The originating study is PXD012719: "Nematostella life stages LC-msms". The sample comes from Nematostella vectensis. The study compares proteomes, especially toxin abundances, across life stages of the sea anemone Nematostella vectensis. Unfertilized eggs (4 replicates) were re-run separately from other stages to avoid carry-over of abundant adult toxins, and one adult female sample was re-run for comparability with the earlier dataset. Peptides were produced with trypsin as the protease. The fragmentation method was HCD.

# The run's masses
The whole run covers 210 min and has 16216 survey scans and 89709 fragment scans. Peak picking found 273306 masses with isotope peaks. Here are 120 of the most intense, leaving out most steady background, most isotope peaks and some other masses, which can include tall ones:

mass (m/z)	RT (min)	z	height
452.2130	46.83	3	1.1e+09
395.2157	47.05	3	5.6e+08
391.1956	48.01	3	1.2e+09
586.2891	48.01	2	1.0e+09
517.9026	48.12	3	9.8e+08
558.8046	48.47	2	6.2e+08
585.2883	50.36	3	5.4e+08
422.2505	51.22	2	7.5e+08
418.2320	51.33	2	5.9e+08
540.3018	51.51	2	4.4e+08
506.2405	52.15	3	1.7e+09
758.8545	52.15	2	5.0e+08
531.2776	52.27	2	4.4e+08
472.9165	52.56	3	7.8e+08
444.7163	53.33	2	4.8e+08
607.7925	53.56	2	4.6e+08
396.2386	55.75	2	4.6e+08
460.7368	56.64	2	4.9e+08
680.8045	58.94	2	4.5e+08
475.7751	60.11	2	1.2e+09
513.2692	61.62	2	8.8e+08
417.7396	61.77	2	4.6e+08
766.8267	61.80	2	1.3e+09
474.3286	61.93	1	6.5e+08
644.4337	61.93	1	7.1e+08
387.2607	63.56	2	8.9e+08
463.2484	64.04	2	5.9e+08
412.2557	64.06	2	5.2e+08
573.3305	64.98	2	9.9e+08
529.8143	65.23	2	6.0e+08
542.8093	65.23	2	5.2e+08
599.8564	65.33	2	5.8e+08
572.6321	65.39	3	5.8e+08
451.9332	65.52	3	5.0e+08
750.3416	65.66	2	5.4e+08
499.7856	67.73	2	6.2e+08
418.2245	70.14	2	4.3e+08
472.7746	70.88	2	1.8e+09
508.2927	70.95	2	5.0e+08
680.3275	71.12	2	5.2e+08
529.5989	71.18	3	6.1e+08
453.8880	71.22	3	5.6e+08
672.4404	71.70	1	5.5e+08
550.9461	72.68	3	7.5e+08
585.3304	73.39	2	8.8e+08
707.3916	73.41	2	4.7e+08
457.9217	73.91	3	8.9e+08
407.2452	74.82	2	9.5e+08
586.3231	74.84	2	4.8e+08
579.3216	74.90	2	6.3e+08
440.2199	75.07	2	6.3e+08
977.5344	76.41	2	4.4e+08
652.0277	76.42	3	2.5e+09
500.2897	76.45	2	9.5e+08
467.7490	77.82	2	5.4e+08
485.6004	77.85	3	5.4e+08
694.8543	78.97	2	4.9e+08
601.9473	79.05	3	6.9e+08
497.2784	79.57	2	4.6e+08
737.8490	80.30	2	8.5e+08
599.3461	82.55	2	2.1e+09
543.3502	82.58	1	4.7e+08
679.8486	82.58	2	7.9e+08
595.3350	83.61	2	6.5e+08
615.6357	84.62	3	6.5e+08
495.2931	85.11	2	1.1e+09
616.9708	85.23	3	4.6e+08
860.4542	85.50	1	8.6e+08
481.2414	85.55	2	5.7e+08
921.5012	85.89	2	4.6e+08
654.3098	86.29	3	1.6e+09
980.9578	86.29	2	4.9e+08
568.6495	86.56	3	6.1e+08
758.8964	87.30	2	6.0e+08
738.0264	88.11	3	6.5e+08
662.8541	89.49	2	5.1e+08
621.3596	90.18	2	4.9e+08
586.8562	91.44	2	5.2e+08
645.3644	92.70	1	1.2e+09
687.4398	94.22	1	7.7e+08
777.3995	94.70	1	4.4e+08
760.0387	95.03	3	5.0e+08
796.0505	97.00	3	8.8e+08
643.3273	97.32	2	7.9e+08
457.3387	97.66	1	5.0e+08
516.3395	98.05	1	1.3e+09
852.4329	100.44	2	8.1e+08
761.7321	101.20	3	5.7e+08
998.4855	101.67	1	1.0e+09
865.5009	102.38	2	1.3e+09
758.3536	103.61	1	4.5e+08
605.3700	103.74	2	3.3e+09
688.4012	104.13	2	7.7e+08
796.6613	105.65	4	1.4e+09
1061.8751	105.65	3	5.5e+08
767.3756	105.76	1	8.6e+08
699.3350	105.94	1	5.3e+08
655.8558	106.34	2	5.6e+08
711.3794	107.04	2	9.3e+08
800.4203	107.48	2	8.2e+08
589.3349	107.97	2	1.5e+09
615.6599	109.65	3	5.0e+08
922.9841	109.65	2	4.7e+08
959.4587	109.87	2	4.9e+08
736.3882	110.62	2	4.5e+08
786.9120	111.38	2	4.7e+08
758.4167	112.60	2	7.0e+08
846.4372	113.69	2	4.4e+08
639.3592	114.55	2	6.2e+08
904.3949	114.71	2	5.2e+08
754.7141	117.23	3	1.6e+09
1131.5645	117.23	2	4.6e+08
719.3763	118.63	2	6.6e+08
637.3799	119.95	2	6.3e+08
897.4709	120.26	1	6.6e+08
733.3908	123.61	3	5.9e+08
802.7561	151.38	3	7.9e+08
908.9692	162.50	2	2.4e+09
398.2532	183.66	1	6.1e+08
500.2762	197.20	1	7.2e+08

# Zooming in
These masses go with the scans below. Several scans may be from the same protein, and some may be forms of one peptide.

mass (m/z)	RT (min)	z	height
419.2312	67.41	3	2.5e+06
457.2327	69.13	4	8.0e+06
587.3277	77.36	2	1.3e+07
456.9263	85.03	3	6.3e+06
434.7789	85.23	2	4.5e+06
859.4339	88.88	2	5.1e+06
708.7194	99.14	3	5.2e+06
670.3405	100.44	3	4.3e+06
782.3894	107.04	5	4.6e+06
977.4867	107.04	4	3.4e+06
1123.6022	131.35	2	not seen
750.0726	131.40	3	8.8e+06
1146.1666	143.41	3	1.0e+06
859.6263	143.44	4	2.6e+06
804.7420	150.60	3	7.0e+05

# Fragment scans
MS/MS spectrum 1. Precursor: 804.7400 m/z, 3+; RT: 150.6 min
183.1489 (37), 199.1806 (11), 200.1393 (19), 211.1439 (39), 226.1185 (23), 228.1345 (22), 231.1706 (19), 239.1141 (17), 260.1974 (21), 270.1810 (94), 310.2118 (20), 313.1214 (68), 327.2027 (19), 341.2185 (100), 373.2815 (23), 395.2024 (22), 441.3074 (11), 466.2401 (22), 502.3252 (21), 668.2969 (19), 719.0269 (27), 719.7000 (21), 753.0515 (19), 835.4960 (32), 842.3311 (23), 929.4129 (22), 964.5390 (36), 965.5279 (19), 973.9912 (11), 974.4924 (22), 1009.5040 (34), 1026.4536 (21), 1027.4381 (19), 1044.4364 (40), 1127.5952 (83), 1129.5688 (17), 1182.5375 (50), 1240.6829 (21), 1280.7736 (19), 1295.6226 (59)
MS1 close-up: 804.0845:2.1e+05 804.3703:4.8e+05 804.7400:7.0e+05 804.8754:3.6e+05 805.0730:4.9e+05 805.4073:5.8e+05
Labelled peaks:
y2 +IK: 260.20
y3 +L: 373.28
y4 +E: 502.33
y7 +YAV: 835.50
y8 +E: 964.54
y9 +Y: 1127.60
y10 +L: 1240.68
y16^2: 973.99
y17^2 +A: 1009.50
y18^3 +H: 719.03
b3 +[Carbamyl]-ITH: 395.20
b4 +A: 466.24
b6 +SD: 668.30
b8 +NF: 929.41
b9 +D: 1044.44
y16^2 isotope: 974.49
ID: [Carbamyl]-ITHASDNFDKLYEYAVELIK (confidence 0.80)
From: Probable glutamine--tRNA ligase (NEMVEDRAFT_v1g167786, A7S8N2), if the peptide is right

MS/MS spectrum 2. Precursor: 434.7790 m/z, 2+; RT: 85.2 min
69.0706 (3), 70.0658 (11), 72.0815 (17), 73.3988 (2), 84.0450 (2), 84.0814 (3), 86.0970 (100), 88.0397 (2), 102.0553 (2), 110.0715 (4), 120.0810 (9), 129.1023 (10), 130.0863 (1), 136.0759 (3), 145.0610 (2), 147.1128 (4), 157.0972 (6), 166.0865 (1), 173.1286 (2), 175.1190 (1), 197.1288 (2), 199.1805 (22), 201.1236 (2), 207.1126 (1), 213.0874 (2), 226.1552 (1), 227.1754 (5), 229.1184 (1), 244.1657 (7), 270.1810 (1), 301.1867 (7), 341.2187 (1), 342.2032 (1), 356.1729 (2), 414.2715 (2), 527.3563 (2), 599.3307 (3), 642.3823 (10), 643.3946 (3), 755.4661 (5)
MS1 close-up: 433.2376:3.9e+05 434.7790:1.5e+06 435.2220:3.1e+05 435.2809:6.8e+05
Labelled peaks:
y1 +K: 147.11
y2 +P: 244.17
y3 +G: 301.19
y4 +L: 414.27
y5 +L: 527.36
y6 +D: 642.38
y7 +L: 755.47
b2 +IL: 227.18
b3 +D: 342.20
y1-H2O: 129.10
y1-NH3: 130.09
y2-H2O: 226.16
a2: 199.18
int. LD-CO: 201.12
int. LD: 229.12
immonium P: 70.07
immonium K-NH3: 84.08
immonium L/I: 86.10
immonium D: 88.04
ID: ILDLLGPK (confidence 0.99)
From: Probable glutamine--tRNA ligase (NEMVEDRAFT_v1g167786, A7S8N2)

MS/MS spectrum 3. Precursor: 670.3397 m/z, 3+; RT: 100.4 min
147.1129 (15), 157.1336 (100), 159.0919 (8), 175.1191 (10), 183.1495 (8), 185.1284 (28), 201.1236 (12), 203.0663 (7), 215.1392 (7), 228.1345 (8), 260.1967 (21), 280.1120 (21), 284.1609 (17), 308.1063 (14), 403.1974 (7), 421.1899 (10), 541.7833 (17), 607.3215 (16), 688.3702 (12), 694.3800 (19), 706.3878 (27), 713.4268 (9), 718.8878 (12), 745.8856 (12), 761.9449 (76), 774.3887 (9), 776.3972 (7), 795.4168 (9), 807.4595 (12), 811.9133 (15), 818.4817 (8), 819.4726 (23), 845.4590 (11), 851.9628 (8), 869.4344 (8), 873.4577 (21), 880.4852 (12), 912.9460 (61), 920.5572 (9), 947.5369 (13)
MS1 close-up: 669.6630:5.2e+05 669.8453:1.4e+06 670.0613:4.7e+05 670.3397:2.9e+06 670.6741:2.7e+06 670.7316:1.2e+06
Labelled peaks:
y1 +K: 147.11
y2 +L: 260.20
y6: 694.38
y7 +I: 807.46
y13^2: 718.89
y14^2 +D: 776.40
y15^2 +A: 811.91
y16^2 +D: 869.43
y17^2 +S: 912.95
b2 +AI: 185.13
a2: 157.13
int. IS: 201.12
int. SD: 203.07
ID: AISDADTDGDKLISFAELK (confidence 0.99)
From: EF-hand domain-containing protein (NEMVEDRAFT_v1g186732, A7S7U9)

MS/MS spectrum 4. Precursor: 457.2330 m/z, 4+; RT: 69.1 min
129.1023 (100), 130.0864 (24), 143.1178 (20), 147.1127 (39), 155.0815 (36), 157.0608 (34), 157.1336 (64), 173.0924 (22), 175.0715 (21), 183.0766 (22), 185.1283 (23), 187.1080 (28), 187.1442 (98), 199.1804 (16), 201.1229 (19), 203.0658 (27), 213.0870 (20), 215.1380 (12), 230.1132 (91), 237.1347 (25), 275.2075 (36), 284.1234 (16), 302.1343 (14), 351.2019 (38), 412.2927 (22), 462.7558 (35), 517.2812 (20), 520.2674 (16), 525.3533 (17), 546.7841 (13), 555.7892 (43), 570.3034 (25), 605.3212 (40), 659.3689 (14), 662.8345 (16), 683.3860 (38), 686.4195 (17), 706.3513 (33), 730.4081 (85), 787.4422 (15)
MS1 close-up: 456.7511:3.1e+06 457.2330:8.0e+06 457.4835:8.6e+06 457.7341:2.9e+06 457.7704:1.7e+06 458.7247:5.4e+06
Labelled peaks:
y1 +K: 147.11
y2 +K: 275.21
y4 +HI: 525.35
y6 +FD: 787.44
y7^2 +H: 462.76
y8^2 +D: 520.27
y9^2 +A: 555.79
y10^2 +V: 605.32
y11^2 +D: 662.83
y12^2 +S: 706.35
b3 +EAT: 302.13
y1-H2O: 129.10
y1-NH3: 130.09
y9-H2O^2: 546.78
b2-H2O: 183.08
b3-H2O: 284.12
a2: 173.09
ID: EATLSDVADHFDHIKK (confidence 0.99)
From: Dipeptidase (NEMVEDRAFT_v1g171453, A7SK00)

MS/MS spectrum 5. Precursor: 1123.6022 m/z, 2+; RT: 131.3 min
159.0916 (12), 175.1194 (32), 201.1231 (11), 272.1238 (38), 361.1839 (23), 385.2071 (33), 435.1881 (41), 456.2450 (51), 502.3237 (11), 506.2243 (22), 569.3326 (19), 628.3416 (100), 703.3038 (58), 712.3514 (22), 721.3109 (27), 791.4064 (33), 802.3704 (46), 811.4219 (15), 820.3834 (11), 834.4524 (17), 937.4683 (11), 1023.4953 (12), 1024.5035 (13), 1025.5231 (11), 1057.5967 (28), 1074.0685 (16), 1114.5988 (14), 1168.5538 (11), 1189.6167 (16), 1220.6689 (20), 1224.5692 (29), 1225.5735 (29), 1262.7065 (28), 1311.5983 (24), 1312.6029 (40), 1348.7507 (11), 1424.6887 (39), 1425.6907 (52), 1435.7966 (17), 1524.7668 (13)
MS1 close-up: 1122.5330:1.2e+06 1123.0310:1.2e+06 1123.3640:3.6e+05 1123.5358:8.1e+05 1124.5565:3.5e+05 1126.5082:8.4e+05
Labelled peaks:
y4: 502.32
y9: 1057.60
y10 +Y: 1220.67
y11 +K: 1348.75
y12 +S: 1435.80
y19^2: 1074.07
b7: 712.35
b8 +V: 811.42
b11 +SKY: 1189.62
b17^2: 937.47
precursor-H2O^2: 1114.60
ID: VPTGLEDVSKYPDLMVELLK (confidence 0.90)
From: Dipeptidase (NEMVEDRAFT_v1g171453, A7SK00)

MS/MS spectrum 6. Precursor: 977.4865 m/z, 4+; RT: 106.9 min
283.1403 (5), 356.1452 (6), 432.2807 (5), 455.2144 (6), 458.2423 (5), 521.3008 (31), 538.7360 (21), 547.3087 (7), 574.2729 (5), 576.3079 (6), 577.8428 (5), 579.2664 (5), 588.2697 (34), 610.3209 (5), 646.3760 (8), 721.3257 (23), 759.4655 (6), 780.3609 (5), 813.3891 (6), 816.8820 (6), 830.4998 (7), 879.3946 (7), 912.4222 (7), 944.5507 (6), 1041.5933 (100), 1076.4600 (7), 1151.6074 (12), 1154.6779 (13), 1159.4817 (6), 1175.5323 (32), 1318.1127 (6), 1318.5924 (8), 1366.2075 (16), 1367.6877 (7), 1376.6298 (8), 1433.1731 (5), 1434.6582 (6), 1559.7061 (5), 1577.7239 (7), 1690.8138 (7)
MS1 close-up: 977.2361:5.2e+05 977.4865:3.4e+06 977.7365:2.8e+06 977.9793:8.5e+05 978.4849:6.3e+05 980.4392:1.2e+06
Labelled peaks:
y4: 432.28
y5 +D: 547.31
y6 +V: 646.38
y7 +L: 759.47
y8 +A: 830.50
y10 +PN: 1041.59
y10^2: 521.30
y11 +I: 1154.68
y11^2: 577.84
y26^2: 1366.21
b6: 721.33
b9 +PEE: 1076.46
b9^2: 538.74
b10 +V: 1175.53
b10^2: 588.27
b15^2: 816.88
b25^2: 1376.63
b26^2 +I: 1433.17
b10-H2O^2: 579.27
b24-NH3^2: 1318.59
int. PNA: 283.14
int. PEE: 356.15
int. PEEV: 455.21
int. PGGFV: 458.24
int. PNALVD: 610.32
ID: HKNPEDPEEVPGGFVSDC[Carbamidomethyl]NKDSLTVIPNALVDITAK as its M+1 isotope (confidence 0.90)
From: Probable glutamine--tRNA ligase (NEMVEDRAFT_v1g167786, A7S8N2)

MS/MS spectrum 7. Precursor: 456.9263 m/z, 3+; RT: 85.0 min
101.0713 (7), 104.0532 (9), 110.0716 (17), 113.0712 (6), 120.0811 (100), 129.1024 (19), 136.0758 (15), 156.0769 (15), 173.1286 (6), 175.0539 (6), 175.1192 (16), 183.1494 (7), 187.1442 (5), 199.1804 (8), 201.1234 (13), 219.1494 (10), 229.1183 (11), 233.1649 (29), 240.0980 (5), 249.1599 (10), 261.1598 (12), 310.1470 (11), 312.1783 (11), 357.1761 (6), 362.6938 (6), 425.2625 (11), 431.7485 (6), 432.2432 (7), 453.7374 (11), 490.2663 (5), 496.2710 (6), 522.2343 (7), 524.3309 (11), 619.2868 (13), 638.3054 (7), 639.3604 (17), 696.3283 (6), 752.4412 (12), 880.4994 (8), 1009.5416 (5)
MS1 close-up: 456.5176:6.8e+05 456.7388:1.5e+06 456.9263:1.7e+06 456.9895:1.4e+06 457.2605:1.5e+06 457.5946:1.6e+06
Labelled peaks:
y1 +R: 175.12
y2 +H: 312.18
y3 +I: 425.26
y4 +V: 524.33
y5 +D: 639.36
y6 +I: 752.44
y7 +Q: 880.50
y8 +E: 1009.54
b2 +LF: 261.16
y7-H2O^2: 431.75
y7-NH3^2: 432.24
y8-H2O^2: 496.27
a2: 233.16
int. VE-CO: 201.12
int. VE: 229.12
int. VEQ: 357.18
immonium Q: 101.07
immonium H: 110.07
immonium F: 120.08
ID: LFVEQIDVIHR (confidence 0.99)
From: Dipeptidase (NEMVEDRAFT_v1g171453, A7SK00)

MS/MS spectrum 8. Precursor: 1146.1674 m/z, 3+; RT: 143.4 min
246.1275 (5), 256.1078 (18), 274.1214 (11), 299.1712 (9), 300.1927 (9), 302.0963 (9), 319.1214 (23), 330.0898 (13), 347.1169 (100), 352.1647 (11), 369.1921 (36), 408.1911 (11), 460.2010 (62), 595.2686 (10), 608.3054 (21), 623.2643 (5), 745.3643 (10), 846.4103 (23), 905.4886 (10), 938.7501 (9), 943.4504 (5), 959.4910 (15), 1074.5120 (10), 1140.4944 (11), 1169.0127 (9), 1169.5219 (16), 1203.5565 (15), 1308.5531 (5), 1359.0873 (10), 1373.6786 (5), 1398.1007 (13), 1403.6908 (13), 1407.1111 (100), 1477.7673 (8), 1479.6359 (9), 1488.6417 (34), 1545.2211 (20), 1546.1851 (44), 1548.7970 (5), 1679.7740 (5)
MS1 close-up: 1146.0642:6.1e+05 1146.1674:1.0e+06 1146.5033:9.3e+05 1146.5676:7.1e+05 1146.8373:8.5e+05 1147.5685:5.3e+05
Labelled peaks:
y3 +C[Carbamidomethyl]TK: 408.19
y5 +SL: 608.31
y6 +H: 745.36
y7 +T: 846.41
y8 +I: 959.49
y9 +D: 1074.51
y10 +E: 1203.56
y12 +SI: 1403.69
y19^2: 1169.01
y23^2: 1407.11
y24^2 +Y: 1488.64
b2 +WC[Carbamidomethyl]: 347.12
b3 +I: 460.20
b4 +Y: 623.26
y23-H2O^2: 1398.10
y24-H2O^2: 1479.64
a2: 319.12
a4: 595.27
int. C[Carbamidomethyl]I-CO: 246.13
int. C[Carbamidomethyl]I: 274.12
y19^2 isotope: 1169.52
ID: WC[Carbamidomethyl]IYPTYDFTHC[Carbamidomethyl]LC[Carbamidomethyl]DSIEDITHSLC[Carbamidomethyl]TK as its M+1 isotope (confidence 0.90)
From: Probable glutamine--tRNA ligase (NEMVEDRAFT_v1g167786, A7S8N2)

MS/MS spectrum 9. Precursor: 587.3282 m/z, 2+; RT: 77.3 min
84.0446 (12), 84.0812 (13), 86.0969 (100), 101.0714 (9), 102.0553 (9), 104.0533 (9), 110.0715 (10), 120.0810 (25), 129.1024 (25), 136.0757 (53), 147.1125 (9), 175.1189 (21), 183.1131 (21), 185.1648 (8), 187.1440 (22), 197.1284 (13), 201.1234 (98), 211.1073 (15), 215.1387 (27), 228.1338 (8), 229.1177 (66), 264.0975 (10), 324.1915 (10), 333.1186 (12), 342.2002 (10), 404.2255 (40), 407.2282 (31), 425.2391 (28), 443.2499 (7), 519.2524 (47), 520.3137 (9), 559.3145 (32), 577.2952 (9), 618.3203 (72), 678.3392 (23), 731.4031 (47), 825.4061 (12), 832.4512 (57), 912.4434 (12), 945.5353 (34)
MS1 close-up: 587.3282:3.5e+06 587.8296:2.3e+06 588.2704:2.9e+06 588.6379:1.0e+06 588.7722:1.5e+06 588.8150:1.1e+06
Labelled peaks: none made
ID: none found

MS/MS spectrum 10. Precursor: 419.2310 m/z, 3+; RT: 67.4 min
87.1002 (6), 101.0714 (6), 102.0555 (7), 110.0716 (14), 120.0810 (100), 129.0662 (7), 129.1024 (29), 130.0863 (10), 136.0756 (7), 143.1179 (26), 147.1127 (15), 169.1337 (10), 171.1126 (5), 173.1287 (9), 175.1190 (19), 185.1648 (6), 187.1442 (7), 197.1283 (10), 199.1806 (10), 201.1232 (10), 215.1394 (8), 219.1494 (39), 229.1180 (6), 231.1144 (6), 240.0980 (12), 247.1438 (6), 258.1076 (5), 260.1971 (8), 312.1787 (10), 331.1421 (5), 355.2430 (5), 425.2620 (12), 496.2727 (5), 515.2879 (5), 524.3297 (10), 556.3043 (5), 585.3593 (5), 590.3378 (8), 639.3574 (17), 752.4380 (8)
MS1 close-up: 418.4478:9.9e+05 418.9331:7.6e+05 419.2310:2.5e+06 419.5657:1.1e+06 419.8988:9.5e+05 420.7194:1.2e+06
Relative to scan 7, this peptide measures about 113.09 Da lighter. Recurring here: that scan's y1, y2, y3, y4, y5 and y6.
Labelled peaks:
y1 +R: 175.12
y2 +H: 312.18
y3 +I: 425.26
y4 +V: 524.33
y5 +D: 639.36
y6 +I: 752.44
b2 +FV: 247.14
y8-H2O^2: 496.27
a2: 219.15
int. VE-CO: 201.12
int. VE: 229.12
int. EQ-H2O: 240.10
int. EQ: 258.11
immonium Q: 101.07
immonium E: 102.06
immonium H: 110.07
immonium F: 120.08
ID: FVEQIDVIHR (confidence 0.99)
From: Dipeptidase (NEMVEDRAFT_v1g171453, A7SK00)

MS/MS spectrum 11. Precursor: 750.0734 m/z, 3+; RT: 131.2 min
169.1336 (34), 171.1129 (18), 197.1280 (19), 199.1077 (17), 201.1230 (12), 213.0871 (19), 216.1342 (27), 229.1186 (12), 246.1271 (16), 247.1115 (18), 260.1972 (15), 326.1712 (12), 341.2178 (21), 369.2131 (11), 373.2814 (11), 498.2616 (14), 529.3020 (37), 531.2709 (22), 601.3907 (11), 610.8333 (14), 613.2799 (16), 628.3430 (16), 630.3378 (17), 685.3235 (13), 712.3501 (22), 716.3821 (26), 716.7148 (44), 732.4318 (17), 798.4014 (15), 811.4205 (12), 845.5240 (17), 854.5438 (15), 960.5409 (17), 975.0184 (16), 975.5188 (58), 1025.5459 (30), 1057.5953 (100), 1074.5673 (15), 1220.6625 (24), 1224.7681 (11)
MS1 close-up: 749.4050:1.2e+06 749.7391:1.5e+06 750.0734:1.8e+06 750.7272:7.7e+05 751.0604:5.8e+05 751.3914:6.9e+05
Labelled peaks:
y2 +LK: 260.20
y3 +L: 373.28
y5 +VE: 601.39
y6 +M: 732.43
y7 +L: 845.52
y8 +D: 960.54
y9 +P: 1057.60
y9^2: 529.30
y10 +Y: 1220.66
y10^2: 610.83
y17^2: 975.02
y18^2 +T: 1025.55
y19^3 +P: 716.38
b2 +VP: 197.13
b7: 712.35
b8 +V: 811.42
a2: 169.13
int. GL: 171.11
int. PT: 199.11
int. DL-CO: 201.12
int. PD: 213.09
int. SK: 216.13
int. DL: 229.12
int. PDL: 326.17
int. PTGL: 369.21
int. PTGLED: 613.28
int. PDLMVE: 685.32
y19^3 isotope: 716.71
y17^2 isotope: 975.52
ID: VPTGLEDVSKYPDLMVELLK as its M+2 isotope (confidence 0.99)
From: Dipeptidase (NEMVEDRAFT_v1g171453, A7SK00)

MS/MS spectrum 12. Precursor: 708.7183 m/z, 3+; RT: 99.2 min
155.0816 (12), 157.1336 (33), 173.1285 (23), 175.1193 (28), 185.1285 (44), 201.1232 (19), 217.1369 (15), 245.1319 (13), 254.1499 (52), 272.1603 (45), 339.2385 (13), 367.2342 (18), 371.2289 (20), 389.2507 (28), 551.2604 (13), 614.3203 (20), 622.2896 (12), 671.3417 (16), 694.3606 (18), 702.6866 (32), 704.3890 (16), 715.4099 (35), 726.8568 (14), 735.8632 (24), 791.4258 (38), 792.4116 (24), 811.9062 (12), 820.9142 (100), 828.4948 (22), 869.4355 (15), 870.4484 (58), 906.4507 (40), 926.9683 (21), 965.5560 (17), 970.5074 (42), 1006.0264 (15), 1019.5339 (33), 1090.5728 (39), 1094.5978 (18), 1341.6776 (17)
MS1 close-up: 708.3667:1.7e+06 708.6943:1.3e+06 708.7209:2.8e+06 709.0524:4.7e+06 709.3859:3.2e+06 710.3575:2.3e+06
Labelled peaks:
y1 +R: 175.12
y3 +TL: 389.25
y6 +SLD: 704.39
y7 +S: 791.43
y8 +D: 906.45
y9 +I: 1019.53
y10 +A: 1090.57
y11^2 +H: 614.32
y13 +GG: 1341.68
y13^2: 671.34
y14^2 +E: 735.86
y15^2 +I: 792.41
y16^2 +G: 820.91
y17^2 +V: 870.45
y19^2 +SL: 970.51
y20^2 +A: 1006.03
b2 +IA: 185.13
b3 +S: 272.16
y14-H2O^2: 726.86
y16-H2O^2: 811.91
b3-H2O: 254.15
b4-H2O: 367.23
a2: 157.13
int. SL-CO: 173.13
int. SL: 201.12
int. ASLV: 371.23
ID: IASLVGIEGGHAIDSSLDTLR (confidence 0.99)
From: Dipeptidase (NEMVEDRAFT_v1g171453, A7SK00)

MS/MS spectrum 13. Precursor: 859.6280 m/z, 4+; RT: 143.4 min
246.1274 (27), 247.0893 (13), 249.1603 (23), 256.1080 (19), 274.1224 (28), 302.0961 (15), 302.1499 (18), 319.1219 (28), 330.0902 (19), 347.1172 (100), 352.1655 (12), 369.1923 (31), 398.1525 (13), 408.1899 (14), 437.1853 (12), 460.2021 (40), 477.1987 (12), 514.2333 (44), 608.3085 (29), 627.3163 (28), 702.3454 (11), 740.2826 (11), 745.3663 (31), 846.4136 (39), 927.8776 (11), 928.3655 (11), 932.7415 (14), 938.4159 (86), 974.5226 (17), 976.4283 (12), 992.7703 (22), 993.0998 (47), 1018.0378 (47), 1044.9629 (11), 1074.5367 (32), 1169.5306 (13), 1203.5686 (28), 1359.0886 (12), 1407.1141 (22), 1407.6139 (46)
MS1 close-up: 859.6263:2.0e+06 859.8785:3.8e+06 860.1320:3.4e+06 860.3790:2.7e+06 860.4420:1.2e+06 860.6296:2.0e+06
Labelled peaks:
y3 +C[Carbamidomethyl]TK: 408.19
y5 +SL: 608.31
y6 +H: 745.37
y7 +T: 846.41
y10 +EDI: 1203.57
y12^2 +SI: 702.35
y16^2: 976.43
y17^2 +H: 1044.96
y23^2: 1407.11
y23^3: 938.42
y24^3 +Y: 992.77
b2 +WC[Carbamidomethyl]: 347.12
b3 +I: 460.20
a2: 319.12
int. C[Carbamidomethyl]I-CO: 246.13
int. C[Carbamidomethyl]I: 274.12
int. C[Carbamidomethyl]IY: 437.19
int. PTYD: 477.20
y24^3 isotope: 993.10
y23^2 isotope: 1407.61
ID: WC[Carbamidomethyl]IYPTYDFTHC[Carbamidomethyl]LC[Carbamidomethyl]DSIEDITHSLC[Carbamidomethyl]TK (confidence 0.90)
From: Probable glutamine--tRNA ligase (NEMVEDRAFT_v1g167786, A7S8N2)

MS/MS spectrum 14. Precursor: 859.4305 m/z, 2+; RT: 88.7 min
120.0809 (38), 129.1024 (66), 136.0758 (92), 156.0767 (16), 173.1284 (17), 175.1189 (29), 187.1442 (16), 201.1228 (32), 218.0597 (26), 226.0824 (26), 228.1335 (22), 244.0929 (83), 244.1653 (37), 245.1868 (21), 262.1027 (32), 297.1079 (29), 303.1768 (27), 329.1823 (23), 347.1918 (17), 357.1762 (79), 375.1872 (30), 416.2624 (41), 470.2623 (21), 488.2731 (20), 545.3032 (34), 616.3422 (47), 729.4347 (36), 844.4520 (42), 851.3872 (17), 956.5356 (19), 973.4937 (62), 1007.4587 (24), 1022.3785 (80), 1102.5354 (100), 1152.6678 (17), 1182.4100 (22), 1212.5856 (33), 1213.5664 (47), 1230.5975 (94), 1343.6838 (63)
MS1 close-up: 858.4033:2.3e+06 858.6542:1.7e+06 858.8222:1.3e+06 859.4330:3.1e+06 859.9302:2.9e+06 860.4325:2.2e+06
Labelled peaks:
y1 +R: 175.12
y2 +Q: 303.18
y3 +I: 416.26
y4 +E: 545.30
y6 +LA: 729.43
y7 +D: 844.45
y8 +E: 973.49
y10 +QE: 1230.60
y11 +L: 1343.68
b3 +SSS: 262.10
b4 +L: 375.19
b5 +L: 488.27
b10: 1102.54
y10-H2O: 1212.59
y10-NH3: 1213.57
b3-H2O: 244.09
b4-H2O: 357.18
b5-H2O: 470.26
a4: 347.19
int. SL-CO: 173.13
int. SL: 201.12
ID: SSSLLQEEDLAEIQR (confidence 0.99)
From: EF-hand domain-containing protein (NEMVEDRAFT_v1g186732, A7S7U9)

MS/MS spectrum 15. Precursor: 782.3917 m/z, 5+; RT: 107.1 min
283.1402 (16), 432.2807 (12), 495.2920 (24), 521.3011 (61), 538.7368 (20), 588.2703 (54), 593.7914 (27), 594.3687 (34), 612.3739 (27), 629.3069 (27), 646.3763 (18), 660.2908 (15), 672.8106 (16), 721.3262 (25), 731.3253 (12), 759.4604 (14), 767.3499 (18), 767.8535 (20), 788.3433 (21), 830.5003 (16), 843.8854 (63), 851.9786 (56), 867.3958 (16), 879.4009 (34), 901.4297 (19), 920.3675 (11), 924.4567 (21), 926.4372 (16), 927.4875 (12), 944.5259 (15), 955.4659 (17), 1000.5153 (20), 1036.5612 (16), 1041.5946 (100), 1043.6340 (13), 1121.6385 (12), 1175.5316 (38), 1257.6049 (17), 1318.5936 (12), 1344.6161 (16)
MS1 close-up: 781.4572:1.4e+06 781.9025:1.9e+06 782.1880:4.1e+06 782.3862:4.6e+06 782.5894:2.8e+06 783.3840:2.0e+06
Labelled peaks:
y4: 432.28
y6 +VD: 646.38
y7 +L: 759.46
y8 +A: 830.50
y10 +PN: 1041.59
y10^2: 521.30
y19^2: 1036.56
b6: 721.33
b9^2 +PEE: 538.74
b10 +V: 1175.53
b10^2: 588.27
b14^2: 767.35
b24-NH3^2: 1318.59
int. PNA: 283.14
int. PNALV: 495.29
b14^2 isotope: 767.85
ID: HKNPEDPEEVPGGFVSDC[Carbamidomethyl]NKDSLTVIPNALVDITAK as its M+2 isotope (confidence 0.90)
From: Probable glutamine--tRNA ligase (NEMVEDRAFT_v1g167786, A7S8N2)

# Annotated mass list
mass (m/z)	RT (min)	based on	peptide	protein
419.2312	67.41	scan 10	FVEQIDVIHR	Dipeptidase (A7SK00)
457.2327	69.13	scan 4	EATLSDVADHFDHIKK	Dipeptidase (A7SK00)
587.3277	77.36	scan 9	not assigned	-
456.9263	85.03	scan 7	LFVEQIDVIHR	Dipeptidase (A7SK00)
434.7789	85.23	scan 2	ILDLLGPK	Probable glutamine--tRNA ligase (A7S8N2)
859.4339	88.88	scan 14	SSSLLQEEDLAEIQR	EF-hand domain-containing protein (A7S7U9)
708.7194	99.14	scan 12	IASLVGIEGGHAIDSSLDTLR	Dipeptidase (A7SK00)
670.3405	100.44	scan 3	AISDADTDGDKLISFAELK	EF-hand domain-containing protein (A7S7U9)
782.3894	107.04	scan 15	HKNPEDPEEVPGGFVSDC[Carbamidomethyl]NKDSLTVIPNALVDITAK as its M+2 isotope	Probable glutamine--tRNA ligase (A7S8N2)
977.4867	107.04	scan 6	HKNPEDPEEVPGGFVSDC[Carbamidomethyl]NKDSLTVIPNALVDITAK as its M+1 isotope	Probable glutamine--tRNA ligase (A7S8N2)
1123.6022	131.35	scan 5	VPTGLEDVSKYPDLMVELLK	Dipeptidase (A7SK00)
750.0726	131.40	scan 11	VPTGLEDVSKYPDLMVELLK as its M+2 isotope	Dipeptidase (A7SK00)
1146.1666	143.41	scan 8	WC[Carbamidomethyl]IYPTYDFTHC[Carbamidomethyl]LC[Carbamidomethyl]DSIEDITHSLC[Carbamidomethyl]TK as its M+1 isotope	Probable glutamine--tRNA ligase (A7S8N2)
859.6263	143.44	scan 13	WC[Carbamidomethyl]IYPTYDFTHC[Carbamidomethyl]LC[Carbamidomethyl]DSIEDITHSLC[Carbamidomethyl]TK	Probable glutamine--tRNA ligase (A7S8N2)
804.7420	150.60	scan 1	[Carbamyl]-ITHASDNFDKLYEYAVELIK (uncertain)	Probable glutamine--tRNA ligase (A7S8N2), if the peptide is right

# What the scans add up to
- Scans 2, 6, 8, 13 and 15: 3 peptides of Probable glutamine--tRNA ligase (NEMVEDRAFT_v1g167786, A7S8N2). These scans cover residues 171-178, 432-458 and 699-734 of its 776 residues. Scan 1 may belong here too.
- Scans 3 and 14: 2 peptides of EF-hand domain-containing protein (NEMVEDRAFT_v1g186732, A7S7U9). These scans cover residues 5-19 and 157-175 of its 193 residues.
- Scans 4, 5, 7, 10, 11 and 12: 5 peptides of Dipeptidase (NEMVEDRAFT_v1g171453, A7SK00). These scans cover residues 115-125, 152-172, 291-306 and 325-344 of its 400 residues.